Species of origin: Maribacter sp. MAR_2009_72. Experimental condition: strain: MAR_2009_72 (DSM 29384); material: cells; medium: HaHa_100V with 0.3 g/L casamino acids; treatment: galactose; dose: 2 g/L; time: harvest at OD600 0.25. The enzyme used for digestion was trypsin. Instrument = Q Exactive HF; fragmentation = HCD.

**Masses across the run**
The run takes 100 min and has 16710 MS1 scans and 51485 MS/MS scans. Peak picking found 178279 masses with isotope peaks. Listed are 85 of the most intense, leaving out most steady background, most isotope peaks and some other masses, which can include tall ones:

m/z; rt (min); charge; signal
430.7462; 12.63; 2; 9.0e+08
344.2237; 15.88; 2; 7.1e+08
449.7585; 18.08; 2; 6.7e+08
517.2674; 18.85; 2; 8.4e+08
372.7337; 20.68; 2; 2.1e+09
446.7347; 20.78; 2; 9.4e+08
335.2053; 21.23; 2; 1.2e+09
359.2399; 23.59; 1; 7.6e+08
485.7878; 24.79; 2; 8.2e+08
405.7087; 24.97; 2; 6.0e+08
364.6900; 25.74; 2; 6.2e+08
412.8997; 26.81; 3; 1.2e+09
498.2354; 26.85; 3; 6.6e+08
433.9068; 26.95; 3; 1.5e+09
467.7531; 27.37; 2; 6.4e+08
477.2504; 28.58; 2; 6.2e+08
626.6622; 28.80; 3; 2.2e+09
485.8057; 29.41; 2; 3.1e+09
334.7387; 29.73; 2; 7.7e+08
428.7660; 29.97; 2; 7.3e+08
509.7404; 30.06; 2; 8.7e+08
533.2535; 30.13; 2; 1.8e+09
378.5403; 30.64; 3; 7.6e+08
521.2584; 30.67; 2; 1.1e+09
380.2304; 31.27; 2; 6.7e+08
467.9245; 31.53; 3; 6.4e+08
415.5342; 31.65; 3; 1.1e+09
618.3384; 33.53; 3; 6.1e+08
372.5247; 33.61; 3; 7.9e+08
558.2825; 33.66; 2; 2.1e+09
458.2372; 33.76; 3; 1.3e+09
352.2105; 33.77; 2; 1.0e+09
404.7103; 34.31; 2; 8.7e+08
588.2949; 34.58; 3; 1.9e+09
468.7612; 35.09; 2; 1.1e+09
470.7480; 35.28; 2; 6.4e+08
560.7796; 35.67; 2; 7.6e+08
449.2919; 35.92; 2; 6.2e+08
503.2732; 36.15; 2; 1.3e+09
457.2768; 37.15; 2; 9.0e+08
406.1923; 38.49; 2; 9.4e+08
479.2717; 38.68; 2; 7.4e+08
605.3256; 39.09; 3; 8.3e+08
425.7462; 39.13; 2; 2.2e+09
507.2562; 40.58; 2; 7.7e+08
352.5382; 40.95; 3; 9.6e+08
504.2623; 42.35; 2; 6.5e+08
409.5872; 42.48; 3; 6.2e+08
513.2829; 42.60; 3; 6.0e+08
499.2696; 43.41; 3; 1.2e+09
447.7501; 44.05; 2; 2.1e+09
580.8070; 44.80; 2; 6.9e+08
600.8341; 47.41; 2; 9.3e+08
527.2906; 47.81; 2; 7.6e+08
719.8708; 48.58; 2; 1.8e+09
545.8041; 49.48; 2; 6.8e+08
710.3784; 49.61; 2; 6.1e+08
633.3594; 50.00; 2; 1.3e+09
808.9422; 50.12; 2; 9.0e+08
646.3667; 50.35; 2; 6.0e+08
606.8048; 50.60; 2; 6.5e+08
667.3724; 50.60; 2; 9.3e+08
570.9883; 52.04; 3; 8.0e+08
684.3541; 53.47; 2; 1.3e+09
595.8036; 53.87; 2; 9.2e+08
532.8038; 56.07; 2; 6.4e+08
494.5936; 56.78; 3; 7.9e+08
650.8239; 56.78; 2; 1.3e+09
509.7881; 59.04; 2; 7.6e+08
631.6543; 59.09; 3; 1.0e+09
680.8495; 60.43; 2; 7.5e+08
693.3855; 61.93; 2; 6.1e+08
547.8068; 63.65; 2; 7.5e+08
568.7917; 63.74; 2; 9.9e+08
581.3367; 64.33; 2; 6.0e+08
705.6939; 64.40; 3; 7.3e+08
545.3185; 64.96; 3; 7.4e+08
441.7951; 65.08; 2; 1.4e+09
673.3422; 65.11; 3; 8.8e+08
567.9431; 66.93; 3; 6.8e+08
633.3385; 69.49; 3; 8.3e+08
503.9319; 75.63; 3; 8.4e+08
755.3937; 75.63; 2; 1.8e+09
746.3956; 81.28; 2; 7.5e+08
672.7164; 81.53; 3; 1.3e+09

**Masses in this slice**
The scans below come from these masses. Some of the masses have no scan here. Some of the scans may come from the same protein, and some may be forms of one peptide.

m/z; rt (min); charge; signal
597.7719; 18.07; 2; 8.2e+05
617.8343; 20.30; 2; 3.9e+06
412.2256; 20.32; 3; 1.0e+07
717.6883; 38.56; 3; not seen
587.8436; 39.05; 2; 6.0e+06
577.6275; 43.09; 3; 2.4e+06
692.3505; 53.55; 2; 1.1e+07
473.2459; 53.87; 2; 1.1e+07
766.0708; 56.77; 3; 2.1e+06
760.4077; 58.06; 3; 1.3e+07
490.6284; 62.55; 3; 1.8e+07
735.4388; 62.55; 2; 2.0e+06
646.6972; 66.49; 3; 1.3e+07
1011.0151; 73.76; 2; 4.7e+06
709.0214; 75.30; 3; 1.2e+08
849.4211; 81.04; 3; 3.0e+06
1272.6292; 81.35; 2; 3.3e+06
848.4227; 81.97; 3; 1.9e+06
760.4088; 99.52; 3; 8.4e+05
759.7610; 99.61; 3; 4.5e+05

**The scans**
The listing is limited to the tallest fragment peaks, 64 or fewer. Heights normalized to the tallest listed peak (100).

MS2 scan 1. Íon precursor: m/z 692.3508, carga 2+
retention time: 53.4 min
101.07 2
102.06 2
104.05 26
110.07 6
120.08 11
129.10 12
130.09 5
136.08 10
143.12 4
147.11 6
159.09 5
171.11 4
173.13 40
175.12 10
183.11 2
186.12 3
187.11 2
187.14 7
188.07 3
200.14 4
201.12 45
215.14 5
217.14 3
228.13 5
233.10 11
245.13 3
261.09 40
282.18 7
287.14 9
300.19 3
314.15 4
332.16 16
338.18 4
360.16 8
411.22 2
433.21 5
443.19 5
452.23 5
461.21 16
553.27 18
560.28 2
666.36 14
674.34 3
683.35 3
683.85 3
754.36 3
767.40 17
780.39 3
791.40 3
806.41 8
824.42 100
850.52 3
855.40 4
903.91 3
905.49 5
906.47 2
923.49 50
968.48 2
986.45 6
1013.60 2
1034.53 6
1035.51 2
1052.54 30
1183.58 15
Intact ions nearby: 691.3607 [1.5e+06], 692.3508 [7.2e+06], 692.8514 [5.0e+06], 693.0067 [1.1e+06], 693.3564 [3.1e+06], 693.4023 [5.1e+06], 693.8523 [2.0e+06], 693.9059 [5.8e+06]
Matches:
1) SLMEVGTLTNYR: near certain, 99%
What each peak is: 102.06 is Imm-E; 104.05 is Imm-M; 136.08 is Imm-Y; 173.13 is a2; 175.12 is y1; 183.11 is b2-H2O; 187.14 is internal-TL-CO; 201.12 is b2; 215.14 is internal-TL; 217.14 is internal-LM-CO; 233.10 is internal-ME-CO; 245.13 is internal-LM; 261.09 is internal-ME; 314.15 is b3-H2O; 332.16 is b3; 338.18 is y2; 360.16 is internal-MEV; 433.21 is a4; 443.19 is b4-H2O; 452.23 is y3; 461.21 is b4; 553.27 is y4; 560.28 is b5; 666.36 is y5; 683.35 is precursor-H2O(2+); 683.85 is precursor-H2O(2+) 13C; 767.40 is y6; 806.41 is y7-H2O; 824.42 is y7; 905.49 is y8-H2O; 906.47 is y8-NH3; 923.49 is y8; 1034.53 is y9-H2O; 1035.51 is y9-NH3; 1052.54 is y9; 1183.58 is y10

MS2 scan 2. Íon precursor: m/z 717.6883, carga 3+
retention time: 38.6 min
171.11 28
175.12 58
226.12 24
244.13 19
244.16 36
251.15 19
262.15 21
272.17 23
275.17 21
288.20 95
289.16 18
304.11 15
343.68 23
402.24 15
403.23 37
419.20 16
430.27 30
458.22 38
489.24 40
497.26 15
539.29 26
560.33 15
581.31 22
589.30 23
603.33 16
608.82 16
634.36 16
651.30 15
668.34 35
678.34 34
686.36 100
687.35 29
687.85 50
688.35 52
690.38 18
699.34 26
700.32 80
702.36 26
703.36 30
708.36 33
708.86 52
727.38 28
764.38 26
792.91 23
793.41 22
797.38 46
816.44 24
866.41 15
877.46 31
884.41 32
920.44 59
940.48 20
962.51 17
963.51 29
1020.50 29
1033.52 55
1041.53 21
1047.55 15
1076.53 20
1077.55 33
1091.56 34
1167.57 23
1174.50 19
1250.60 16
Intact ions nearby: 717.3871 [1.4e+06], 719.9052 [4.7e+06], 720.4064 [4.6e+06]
Matches: unassigned

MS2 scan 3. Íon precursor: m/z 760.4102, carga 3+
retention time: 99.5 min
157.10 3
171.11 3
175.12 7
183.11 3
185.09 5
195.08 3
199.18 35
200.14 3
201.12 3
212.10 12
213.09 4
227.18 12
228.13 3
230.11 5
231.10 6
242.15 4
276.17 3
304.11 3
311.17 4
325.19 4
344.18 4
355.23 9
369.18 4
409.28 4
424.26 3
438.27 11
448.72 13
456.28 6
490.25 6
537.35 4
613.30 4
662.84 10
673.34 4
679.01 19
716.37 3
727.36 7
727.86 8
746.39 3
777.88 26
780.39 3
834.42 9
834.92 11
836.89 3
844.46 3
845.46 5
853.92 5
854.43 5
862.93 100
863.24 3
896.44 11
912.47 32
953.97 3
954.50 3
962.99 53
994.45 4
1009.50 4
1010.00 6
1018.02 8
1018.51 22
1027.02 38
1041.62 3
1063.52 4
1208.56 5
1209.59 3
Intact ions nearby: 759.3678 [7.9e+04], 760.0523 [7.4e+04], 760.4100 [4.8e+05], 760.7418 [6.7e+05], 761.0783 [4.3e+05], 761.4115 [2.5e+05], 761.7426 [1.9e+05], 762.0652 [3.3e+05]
Matches:
1) LIQTVGLTEVTIDYSRPSMR: near certain, 99%
What each peak is: 157.10 is internal-VG; 171.11 is internal-GL; 175.12 is y1; 183.11 is internal-TV-H2O; 185.09 is internal-PS; 199.18 is a2; 201.12 is internal-TV; 212.10 is internal-QT-H2O; 213.09 is internal-TE-H2O; 227.18 is b2; 230.11 is internal-QT; 231.10 is internal-TE; 242.15 is internal-IQ; 344.18 is internal-LTE; 355.23 is b3; 438.27 is b4-H2O; 448.72 is y7(2+); 456.28 is b4; 490.25 is y4; 613.30 is y10(2+); 662.84 is y11(2+); 727.36 is y12(2+); 727.86 is y12(2+) 13C; 777.88 is y13(2+); 834.42 is y14(2+); 834.92 is y14(2+) 13C; 853.92 is y15-H2O(2+); 854.43 is y15-H2O(2+) 13C; 862.93 is y15(2+); 896.44 is y7; 912.47 is y16(2+); 962.99 is y17(2+); 994.45 is y8-NH3; 1018.02 is y18-H2O(2+); 1018.51 is y18-NH3(2+); 1027.02 is y18(2+)

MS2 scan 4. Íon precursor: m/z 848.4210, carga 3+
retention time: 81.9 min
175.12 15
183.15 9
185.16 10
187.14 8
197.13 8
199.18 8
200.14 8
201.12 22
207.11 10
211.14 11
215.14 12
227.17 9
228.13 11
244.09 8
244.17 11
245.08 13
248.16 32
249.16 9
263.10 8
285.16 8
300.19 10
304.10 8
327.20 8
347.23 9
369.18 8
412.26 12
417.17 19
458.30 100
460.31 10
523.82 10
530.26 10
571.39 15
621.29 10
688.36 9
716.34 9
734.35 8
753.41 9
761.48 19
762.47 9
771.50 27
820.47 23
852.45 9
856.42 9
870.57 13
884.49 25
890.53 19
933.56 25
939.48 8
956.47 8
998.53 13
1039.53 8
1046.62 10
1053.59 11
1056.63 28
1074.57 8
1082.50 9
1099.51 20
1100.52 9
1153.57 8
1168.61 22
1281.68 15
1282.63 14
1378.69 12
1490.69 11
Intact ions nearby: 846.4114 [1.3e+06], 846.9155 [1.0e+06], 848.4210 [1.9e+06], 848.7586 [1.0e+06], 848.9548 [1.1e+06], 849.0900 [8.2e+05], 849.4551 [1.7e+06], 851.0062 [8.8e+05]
Matches:
1) WGVAAEELNEYLDYESTLLVTK: very likely, 90%
What each peak is: 228.13 is internal-GVA; 248.16 is y2; 347.23 is y3; 460.31 is y4; 761.48 is y7; 856.42 is b8; 890.53 is y8; 956.47 is y16-H2O(2+); 1053.59 is y9; 1082.50 is b10-NH3; 1099.51 is b10; 1168.61 is y10; 1281.68 is y11; 1490.69 is b13
Another precursor seems to contribute: IAQAHSLVILVDMIGNAAYTEALNPVEFPAPK, charge 4, m/z 848.96; its peaks: 244.17 is y2; 412.26 is y4; 820.47 is b8; 884.49 is y8; 998.53 is y9

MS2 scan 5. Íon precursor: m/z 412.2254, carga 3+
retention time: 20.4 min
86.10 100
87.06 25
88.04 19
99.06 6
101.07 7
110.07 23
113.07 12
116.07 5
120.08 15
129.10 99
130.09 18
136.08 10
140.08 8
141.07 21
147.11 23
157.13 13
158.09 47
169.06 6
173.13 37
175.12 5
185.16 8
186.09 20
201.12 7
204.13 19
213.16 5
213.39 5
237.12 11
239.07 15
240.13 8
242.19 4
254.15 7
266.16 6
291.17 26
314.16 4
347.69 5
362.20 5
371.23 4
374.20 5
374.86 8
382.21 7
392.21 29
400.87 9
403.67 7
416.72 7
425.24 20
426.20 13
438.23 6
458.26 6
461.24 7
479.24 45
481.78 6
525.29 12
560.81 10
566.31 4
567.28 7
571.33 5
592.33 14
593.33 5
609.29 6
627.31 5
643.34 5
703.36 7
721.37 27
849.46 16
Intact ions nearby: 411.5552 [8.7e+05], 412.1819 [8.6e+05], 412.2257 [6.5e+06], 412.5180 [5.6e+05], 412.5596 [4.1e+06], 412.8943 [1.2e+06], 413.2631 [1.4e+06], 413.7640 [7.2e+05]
Matches:
1) NASLKEISTSGK: near certain, 99%
What each peak is: 86.10 is Imm-L/I; 87.06 is a1; 129.10 is y1-H2O; 130.09 is y1-NH3; 147.11 is y1; 158.09 is a2; 169.06 is b2-NH3; 173.13 is internal-SL-CO; 186.09 is b2; 201.12 is internal-SL; 204.13 is y2; 240.13 is y5(2+); 242.19 is internal-LK; 291.17 is y3; 371.23 is internal-LKE; 374.20 is y4-H2O; 392.21 is y4; 416.72 is y8-NH3(2+); 425.24 is y8(2+); 458.26 is internal-SLKE; 461.24 is y5-H2O; 479.24 is y5; 481.78 is y9(2+); 525.29 is y10(2+); 560.81 is y11(2+); 592.33 is y6; 643.34 is b6; 703.36 is y7-H2O; 721.37 is y7; 849.46 is y8

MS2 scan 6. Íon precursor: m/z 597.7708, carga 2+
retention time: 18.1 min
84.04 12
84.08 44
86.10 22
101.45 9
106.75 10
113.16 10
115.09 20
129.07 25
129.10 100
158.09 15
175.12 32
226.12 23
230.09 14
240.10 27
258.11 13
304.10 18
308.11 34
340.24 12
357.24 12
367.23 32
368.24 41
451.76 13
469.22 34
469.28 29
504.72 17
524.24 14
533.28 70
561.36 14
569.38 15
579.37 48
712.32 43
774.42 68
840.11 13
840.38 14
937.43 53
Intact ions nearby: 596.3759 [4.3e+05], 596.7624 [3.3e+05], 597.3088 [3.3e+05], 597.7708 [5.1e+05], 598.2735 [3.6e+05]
Matches:
1) EQPQSTYADR: near certain, 99%
What each peak is: 84.04 is Imm-E-H2O; 158.09 is y1-NH3; 175.12 is y1; 240.10 is b2-H2O; 258.11 is b2; 469.22 is y8(2+); 524.24 is y4; 712.32 is y6; 840.38 is y7; 937.43 is y8

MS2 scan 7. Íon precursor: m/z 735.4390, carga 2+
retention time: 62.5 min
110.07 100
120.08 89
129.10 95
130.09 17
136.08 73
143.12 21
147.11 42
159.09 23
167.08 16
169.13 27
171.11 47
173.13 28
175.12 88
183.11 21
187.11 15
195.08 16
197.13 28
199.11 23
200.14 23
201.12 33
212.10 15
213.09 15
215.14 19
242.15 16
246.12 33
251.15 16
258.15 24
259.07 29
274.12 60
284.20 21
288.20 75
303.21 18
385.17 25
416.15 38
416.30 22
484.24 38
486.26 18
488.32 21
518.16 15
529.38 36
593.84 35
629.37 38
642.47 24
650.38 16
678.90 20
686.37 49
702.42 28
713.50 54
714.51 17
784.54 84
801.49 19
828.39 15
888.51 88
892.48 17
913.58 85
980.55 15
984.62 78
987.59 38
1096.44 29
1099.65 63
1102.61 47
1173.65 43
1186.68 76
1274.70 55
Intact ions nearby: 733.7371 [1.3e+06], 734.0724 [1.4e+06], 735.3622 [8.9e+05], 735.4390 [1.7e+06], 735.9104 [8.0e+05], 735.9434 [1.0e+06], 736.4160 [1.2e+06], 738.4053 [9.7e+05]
Matches:
1) LGLSDAEAALLIKR: near certain, 99%
What each peak is: 143.12 is a2; 171.11 is b2; 175.12 is y1; 258.15 is internal-GLS; 284.20 is b3; 303.21 is y2; 416.30 is y3; 486.26 is b5; 529.38 is y4; 593.84 is y11(2+); 642.47 is y5; 650.38 is y12(2+); 678.90 is y13(2+); 713.50 is y6; 784.54 is y7; 913.58 is y8; 984.62 is y9; 1099.65 is y10; 1186.68 is y11
Another precursor seems to contribute: VPTADVSVVDLTVR, charge 2, m/z 735.91; its peaks: 197.13 is b2; 484.24 is b5; 488.32 is y4; 801.49 is y7; 888.51 is y8; 987.59 is y9; 1102.61 is y10; 1173.65 is y11; 1274.70 is y12

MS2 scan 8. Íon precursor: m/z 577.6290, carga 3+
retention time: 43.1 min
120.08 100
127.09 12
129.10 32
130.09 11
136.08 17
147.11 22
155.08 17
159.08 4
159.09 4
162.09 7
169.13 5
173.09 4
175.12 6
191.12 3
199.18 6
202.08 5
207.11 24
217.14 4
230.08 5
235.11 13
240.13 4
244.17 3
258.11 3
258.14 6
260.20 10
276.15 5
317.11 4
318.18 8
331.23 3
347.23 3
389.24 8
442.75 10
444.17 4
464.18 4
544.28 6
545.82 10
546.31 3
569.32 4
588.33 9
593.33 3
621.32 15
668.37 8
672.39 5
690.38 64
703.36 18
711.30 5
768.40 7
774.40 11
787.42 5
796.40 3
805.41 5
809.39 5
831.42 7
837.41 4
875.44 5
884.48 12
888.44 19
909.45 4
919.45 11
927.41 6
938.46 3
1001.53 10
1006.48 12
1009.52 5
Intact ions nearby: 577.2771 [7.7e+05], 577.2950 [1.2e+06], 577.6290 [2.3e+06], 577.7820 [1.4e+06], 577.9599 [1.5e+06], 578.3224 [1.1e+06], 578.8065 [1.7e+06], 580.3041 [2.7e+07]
Matches:
1) KLYTDFSTADAQEIK selected as M+1: near certain, 99%
What each peak is: 120.08 is Imm-F; 129.10 is y1-H2O; 130.09 is y1-NH3; 136.08 is Imm-Y; 147.11 is y1; 258.11 is internal-ADA; 260.20 is y2; 389.24 is y3; 444.17 is internal-DAQE; 588.33 is y5; 593.33 is a5; 621.32 is b5; 703.36 is y6; 768.40 is b6; 774.40 is y7; 837.41 is b7-H2O; 875.44 is y8; 938.46 is b8-H2O

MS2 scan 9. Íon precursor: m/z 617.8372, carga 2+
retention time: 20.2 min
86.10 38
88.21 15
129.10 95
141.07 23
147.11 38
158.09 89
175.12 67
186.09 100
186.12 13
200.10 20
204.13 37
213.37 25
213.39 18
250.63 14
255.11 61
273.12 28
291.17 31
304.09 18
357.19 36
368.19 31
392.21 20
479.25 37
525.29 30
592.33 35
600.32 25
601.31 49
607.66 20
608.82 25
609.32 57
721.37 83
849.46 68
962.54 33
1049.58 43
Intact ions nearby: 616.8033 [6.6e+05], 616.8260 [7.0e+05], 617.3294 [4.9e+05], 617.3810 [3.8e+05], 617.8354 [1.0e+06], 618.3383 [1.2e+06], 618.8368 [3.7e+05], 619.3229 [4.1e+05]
The same neutral mass as scan 5, at another charge and at about the same time. The peaks in common include scan 5's y2, y3, y4, y5, y6, y7, y8 and y10(2+).
Matches:
1) NASLKEISTSGK: near certain, 99%
What each peak is: 86.10 is Imm-L/I; 129.10 is y1-H2O; 147.11 is y1; 158.09 is a2; 186.09 is b2; 186.12 is y2-H2O; 204.13 is y2; 255.11 is b3-H2O; 273.12 is b3; 291.17 is y3; 368.19 is b4-H2O; 392.21 is y4; 479.25 is y5; 525.29 is y10(2+); 592.33 is y6; 609.32 is precursor-NH3(2+); 721.37 is y7; 849.46 is y8; 962.54 is y9; 1049.58 is y10

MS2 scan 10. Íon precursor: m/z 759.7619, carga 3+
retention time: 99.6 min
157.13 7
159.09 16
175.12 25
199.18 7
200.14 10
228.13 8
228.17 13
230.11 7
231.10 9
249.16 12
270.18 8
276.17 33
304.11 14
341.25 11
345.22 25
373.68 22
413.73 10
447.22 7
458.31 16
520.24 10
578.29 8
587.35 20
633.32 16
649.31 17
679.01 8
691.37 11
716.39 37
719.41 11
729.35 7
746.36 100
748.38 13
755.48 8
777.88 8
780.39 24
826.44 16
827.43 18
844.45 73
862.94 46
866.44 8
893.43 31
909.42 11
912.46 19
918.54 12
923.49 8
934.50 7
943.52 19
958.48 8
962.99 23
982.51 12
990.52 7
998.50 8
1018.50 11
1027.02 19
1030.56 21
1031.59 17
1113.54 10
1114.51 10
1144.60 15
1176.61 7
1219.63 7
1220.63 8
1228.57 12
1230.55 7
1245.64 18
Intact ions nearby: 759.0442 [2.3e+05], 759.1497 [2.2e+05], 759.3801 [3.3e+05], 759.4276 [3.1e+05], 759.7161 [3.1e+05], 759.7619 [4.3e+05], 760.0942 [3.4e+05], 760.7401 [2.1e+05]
Matches:
1) VKLPFGLYITNSVQEEIGLR selected as M+1: near certain, 99%
What each peak is: 175.12 is y1; 228.17 is b2; 341.25 is b3; 345.22 is y3; 413.73 is y7-H2O(2+); 458.31 is y4; 587.35 is y5; 716.39 is y6; 755.48 is b7; 826.44 is y7-H2O; 827.43 is y7-NH3; 844.45 is y7; 918.54 is b8; 943.52 is y8; 1030.56 is y9; 1144.60 is y10; 1245.64 is y11

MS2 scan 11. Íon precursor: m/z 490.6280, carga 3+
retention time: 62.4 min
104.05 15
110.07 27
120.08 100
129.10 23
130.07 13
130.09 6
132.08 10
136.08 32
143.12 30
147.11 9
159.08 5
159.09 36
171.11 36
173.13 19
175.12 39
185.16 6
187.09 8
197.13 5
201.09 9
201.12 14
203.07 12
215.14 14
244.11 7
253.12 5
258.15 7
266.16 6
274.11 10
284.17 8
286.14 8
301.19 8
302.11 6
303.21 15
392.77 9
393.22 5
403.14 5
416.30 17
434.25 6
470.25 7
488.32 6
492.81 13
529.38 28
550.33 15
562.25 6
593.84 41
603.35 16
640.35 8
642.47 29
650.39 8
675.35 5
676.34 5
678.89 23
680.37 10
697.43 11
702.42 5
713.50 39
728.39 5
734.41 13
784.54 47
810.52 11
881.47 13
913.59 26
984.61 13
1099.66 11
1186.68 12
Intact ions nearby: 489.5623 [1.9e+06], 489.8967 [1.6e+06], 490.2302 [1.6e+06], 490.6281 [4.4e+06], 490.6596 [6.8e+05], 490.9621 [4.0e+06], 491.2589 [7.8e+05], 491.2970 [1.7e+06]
Same neutral mass as scan 7, at another charge and at about the same time. The peaks in common include scan 7's y5, y6, y7, y8, y11, y11(2+), y12(2+) and y13(2+).
Matches:
1) LGLSDAEAALLIKR: near certain, 99%
What each peak is: 143.12 is a2; 171.11 is b2; 173.13 is internal-LS-CO; 175.12 is y1; 201.09 is internal-AE; 201.12 is internal-LS; 203.07 is internal-SD; 258.15 is internal-GLS; 274.11 is internal-SDA; 303.21 is y2; 392.77 is y7(2+); 403.14 is internal-SDAE; 416.30 is y3; 492.81 is y9(2+); 529.38 is y4; 550.33 is y10(2+); 593.84 is y11(2+); 642.47 is y5; 650.39 is y12(2+); 678.89 is y13(2+); 713.50 is y6; 784.54 is y7; 913.59 is y8; 1186.68 is y11

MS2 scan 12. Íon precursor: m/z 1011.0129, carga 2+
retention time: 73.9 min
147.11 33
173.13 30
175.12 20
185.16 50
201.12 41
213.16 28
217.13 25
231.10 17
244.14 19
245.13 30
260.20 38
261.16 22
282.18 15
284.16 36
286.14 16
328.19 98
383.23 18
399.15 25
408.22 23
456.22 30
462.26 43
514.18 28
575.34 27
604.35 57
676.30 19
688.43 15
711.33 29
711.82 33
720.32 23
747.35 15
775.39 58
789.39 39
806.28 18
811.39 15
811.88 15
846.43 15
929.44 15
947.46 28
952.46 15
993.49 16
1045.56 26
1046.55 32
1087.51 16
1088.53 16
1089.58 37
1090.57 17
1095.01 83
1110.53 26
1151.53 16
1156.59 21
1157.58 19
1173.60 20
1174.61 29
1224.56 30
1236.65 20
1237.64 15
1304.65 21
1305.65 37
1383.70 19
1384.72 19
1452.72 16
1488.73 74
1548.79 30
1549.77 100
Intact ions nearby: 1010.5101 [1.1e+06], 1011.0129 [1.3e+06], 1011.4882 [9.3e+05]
Matches:
1) VTTVMPYYIATGMFNGVR selected as M+1: toss-up, 60%
What each peak is: 173.13 is a2; 175.12 is y1; 201.12 is b2; 284.16 is b3-H2O; 383.23 is b4-H2O; 952.46 is y9; 1488.73 is y13

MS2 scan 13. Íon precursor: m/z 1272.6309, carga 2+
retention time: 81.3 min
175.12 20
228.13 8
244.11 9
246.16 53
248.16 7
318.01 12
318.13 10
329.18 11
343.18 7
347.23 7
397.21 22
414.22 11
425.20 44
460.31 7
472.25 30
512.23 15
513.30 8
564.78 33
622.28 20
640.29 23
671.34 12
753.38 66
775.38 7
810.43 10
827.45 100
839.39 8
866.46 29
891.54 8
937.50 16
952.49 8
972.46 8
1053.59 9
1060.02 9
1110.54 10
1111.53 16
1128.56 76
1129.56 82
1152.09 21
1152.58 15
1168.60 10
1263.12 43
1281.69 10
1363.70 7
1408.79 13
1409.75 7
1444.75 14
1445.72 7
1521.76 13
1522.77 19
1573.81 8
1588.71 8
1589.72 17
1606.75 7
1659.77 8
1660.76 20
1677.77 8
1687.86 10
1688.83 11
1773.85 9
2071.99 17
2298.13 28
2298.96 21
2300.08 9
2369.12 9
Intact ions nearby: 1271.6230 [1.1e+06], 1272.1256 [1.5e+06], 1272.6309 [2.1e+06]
Matches:
1) WGVAAEELNEYLDYESTLLVTK selected as M+1: likely, 80%
2) WGVAAEELN(+0.98)EYLDYESTLLVTK: long shot, 10%
Either deamidation, or the instrument picked a heavier isotope.
What each peak is (best match): 244.11 is b2; 248.16 is y2; 343.18 is b3; 347.23 is y3; 460.31 is y4; 1053.59 is y9; 1168.60 is y10; 1263.12 is precursor-H2O(2+); 1281.69 is y11; 1444.75 is y12; 1573.81 is y13; 1687.86 is y14

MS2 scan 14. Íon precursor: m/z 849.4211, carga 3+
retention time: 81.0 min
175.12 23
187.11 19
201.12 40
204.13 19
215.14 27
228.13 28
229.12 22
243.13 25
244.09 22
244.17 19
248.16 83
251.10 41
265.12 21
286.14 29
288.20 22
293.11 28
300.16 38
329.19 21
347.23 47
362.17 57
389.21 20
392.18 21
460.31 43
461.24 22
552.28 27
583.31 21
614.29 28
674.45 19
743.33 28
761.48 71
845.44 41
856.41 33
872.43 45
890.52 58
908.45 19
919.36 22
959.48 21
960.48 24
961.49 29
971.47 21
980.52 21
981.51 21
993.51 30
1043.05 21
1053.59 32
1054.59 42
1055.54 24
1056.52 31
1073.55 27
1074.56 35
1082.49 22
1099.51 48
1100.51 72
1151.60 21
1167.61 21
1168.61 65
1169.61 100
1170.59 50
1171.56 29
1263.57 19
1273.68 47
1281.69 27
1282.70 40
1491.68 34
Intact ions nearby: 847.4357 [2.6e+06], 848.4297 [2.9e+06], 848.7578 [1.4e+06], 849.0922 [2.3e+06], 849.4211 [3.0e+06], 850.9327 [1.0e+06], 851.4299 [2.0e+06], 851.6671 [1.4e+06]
Matches:
1) WGVAAEELNEYLDYESTLLVTK selected as M+3: toss-up, 60%
2) WGVAAEELN(+0.98)EYLDYESTLLVTK selected as M+2: long shot, 35%
Either deamidation, or the instrument picked a heavier isotope.
What each peak is (best match): 228.13 is internal-GVA; 248.16 is y2; 347.23 is y3; 392.18 is internal-YLD; 460.31 is y4; 614.29 is b6; 674.45 is y6; 761.48 is y7; 856.41 is b8; 890.52 is y8; 1053.59 is y9; 1054.59 is y9 13C; 1056.52 is y18-H2O(2+); 1082.49 is b10-NH3; 1099.51 is b10; 1100.51 is b10 13C; 1151.60 is y10-NH3; 1168.61 is y10; 1169.61 is y10 13C; 1170.59 is y21-NH3(2+); 1281.69 is y11; 1282.70 is y11 13C

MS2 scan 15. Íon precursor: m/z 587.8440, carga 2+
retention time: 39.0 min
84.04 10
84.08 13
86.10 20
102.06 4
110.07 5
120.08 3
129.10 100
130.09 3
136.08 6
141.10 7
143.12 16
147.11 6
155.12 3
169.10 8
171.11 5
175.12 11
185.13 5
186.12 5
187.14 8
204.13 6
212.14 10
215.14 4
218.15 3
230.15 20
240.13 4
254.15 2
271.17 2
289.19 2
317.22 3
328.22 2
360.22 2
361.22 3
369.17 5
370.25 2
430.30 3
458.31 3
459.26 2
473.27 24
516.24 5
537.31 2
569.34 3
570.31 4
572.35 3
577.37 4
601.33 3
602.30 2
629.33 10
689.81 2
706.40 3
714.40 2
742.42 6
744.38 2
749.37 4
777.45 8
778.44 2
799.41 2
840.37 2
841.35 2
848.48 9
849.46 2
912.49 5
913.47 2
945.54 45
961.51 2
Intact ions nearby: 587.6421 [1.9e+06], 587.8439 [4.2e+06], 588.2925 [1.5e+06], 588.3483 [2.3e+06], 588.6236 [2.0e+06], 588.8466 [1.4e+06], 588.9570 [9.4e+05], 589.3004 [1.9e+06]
Matches:
1) TKPAAEFLLGK: near certain, 99%
What each peak is: 84.04 is Imm-E-H2O; 84.08 is Imm-K-NH3; 86.10 is Imm-L/I; 102.06 is Imm-E; 120.08 is Imm-F; 129.10 is y1-H2O; 130.09 is y1-NH3; 147.11 is y1; 186.12 is y2-H2O; 204.13 is y2; 212.14 is b2-H2O; 230.15 is b2; 240.13 is internal-PAA; 289.19 is y5(2+); 317.22 is y3; 369.17 is internal-PAAE; 430.30 is y4; 473.27 is y9(2+); 516.24 is internal-PAAEF; 577.37 is y5; 629.33 is internal-PAAEFL; 777.45 is y7; 848.48 is y8; 945.54 is y9

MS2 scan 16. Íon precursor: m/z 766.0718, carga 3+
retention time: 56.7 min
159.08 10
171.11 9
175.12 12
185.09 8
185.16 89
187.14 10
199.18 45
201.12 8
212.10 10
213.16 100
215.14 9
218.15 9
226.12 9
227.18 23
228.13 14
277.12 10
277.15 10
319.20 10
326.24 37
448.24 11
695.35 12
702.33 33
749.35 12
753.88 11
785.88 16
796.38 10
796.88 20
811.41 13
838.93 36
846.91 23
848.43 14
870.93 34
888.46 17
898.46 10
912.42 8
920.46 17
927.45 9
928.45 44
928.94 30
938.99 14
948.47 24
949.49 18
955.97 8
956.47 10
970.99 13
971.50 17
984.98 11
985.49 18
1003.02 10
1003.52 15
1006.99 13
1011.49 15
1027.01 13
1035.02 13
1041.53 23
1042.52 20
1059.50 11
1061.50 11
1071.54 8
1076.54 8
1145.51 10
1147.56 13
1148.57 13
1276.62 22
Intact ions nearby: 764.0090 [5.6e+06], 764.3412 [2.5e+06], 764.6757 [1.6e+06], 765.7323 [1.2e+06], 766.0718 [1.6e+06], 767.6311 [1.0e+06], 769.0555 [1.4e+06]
Matches:
1) LIQTVGLTEVTIDYSRPSM(+15.99)R selected as M+1: very likely, 90%
What each peak is: 175.12 is y1; 199.18 is a2; 227.18 is b2; 753.88 is y13-CH4SO(2+); 785.88 is y13(2+); 838.93 is y15-CH4SO(2+); 870.93 is y15(2+); 888.46 is y16-CH4SO(2+); 920.46 is y16(2+); 938.99 is y17-CH4SO(2+); 970.99 is y17(2+); 1003.02 is y18-CH4SO(2+); 1003.52 is y18-CH4SO(2+) 13C; 1035.02 is y18(2+); 1076.54 is y9-CH4SO

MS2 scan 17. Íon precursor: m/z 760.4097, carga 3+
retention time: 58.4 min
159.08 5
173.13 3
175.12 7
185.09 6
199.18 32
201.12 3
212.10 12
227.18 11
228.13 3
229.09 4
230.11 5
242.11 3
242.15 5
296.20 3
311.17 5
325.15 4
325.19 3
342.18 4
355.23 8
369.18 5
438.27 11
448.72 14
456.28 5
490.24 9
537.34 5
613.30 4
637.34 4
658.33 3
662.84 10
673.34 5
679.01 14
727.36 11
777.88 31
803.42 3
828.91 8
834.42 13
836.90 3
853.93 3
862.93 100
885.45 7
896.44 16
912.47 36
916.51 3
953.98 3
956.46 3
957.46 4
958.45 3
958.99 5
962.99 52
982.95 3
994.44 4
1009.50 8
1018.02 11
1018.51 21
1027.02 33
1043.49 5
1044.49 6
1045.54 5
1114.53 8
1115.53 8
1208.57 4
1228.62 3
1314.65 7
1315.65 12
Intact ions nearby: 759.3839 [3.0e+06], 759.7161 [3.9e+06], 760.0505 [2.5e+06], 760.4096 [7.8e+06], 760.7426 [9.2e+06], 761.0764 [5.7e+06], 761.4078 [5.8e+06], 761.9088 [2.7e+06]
Same precursor as scan 3, but 41 min earlier. Recurring here: that scan's y11(2+), y12(2+), y13(2+), y14(2+), y15(2+), y16(2+), y17(2+) and y18(2+).
Matches:
1) LIQTVGLTEVTIDYSRPSMR: near certain, 99%
What each peak is: 173.13 is internal-TV-CO; 175.12 is y1; 185.09 is internal-PS; 199.18 is a2; 201.12 is internal-TV; 212.10 is internal-QT-H2O; 227.18 is b2; 230.11 is internal-QT; 242.15 is internal-IQ; 355.23 is b3; 438.27 is b4-H2O; 448.72 is y7(2+); 456.28 is b4; 490.24 is y4; 537.34 is b5-H2O; 613.30 is y10(2+); 662.84 is y11(2+); 727.36 is y12(2+); 777.88 is y13(2+); 834.42 is y14(2+); 853.93 is y15-H2O(2+); 862.93 is y15(2+); 896.44 is y7; 912.47 is y16(2+); 953.98 is y17-H2O(2+); 962.99 is y17(2+); 994.44 is y8-NH3; 1018.02 is y18-H2O(2+); 1018.51 is y18-NH3(2+); 1027.02 is y18(2+); 1208.57 is y10-NH3

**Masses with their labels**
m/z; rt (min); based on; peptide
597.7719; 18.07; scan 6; EQPQSTYADR
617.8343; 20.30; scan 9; NASLKEISTSGK
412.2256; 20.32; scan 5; NASLKEISTSGK
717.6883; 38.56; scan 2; unlabelled
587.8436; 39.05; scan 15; TKPAAEFLLGK
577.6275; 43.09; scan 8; KLYTDFSTADAQEIK selected as M+1
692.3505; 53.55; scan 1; SLMEVGTLTNYR
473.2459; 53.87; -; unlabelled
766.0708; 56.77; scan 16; LIQTVGLTEVTIDYSRPSM(+15.99)R selected as M+1
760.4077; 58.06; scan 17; LIQTVGLTEVTIDYSRPSMR
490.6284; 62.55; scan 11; LGLSDAEAALLIKR
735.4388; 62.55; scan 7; LGLSDAEAALLIKR
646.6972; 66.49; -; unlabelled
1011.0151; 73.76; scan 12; VTTVMPYYIATGMFNGVR selected as M+1 (uncertain)
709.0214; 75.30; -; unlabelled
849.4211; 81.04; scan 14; WGVAAEELNEYLDYESTLLVTK selected as M+3 (uncertain)
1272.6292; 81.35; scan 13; WGVAAEELNEYLDYESTLLVTK selected as M+1 (uncertain)
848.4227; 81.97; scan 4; WGVAAEELNEYLDYESTLLVTK
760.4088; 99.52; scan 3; LIQTVGLTEVTIDYSRPSMR
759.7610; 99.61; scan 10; VKLPFGLYITNSVQEEIGLR selected as M+1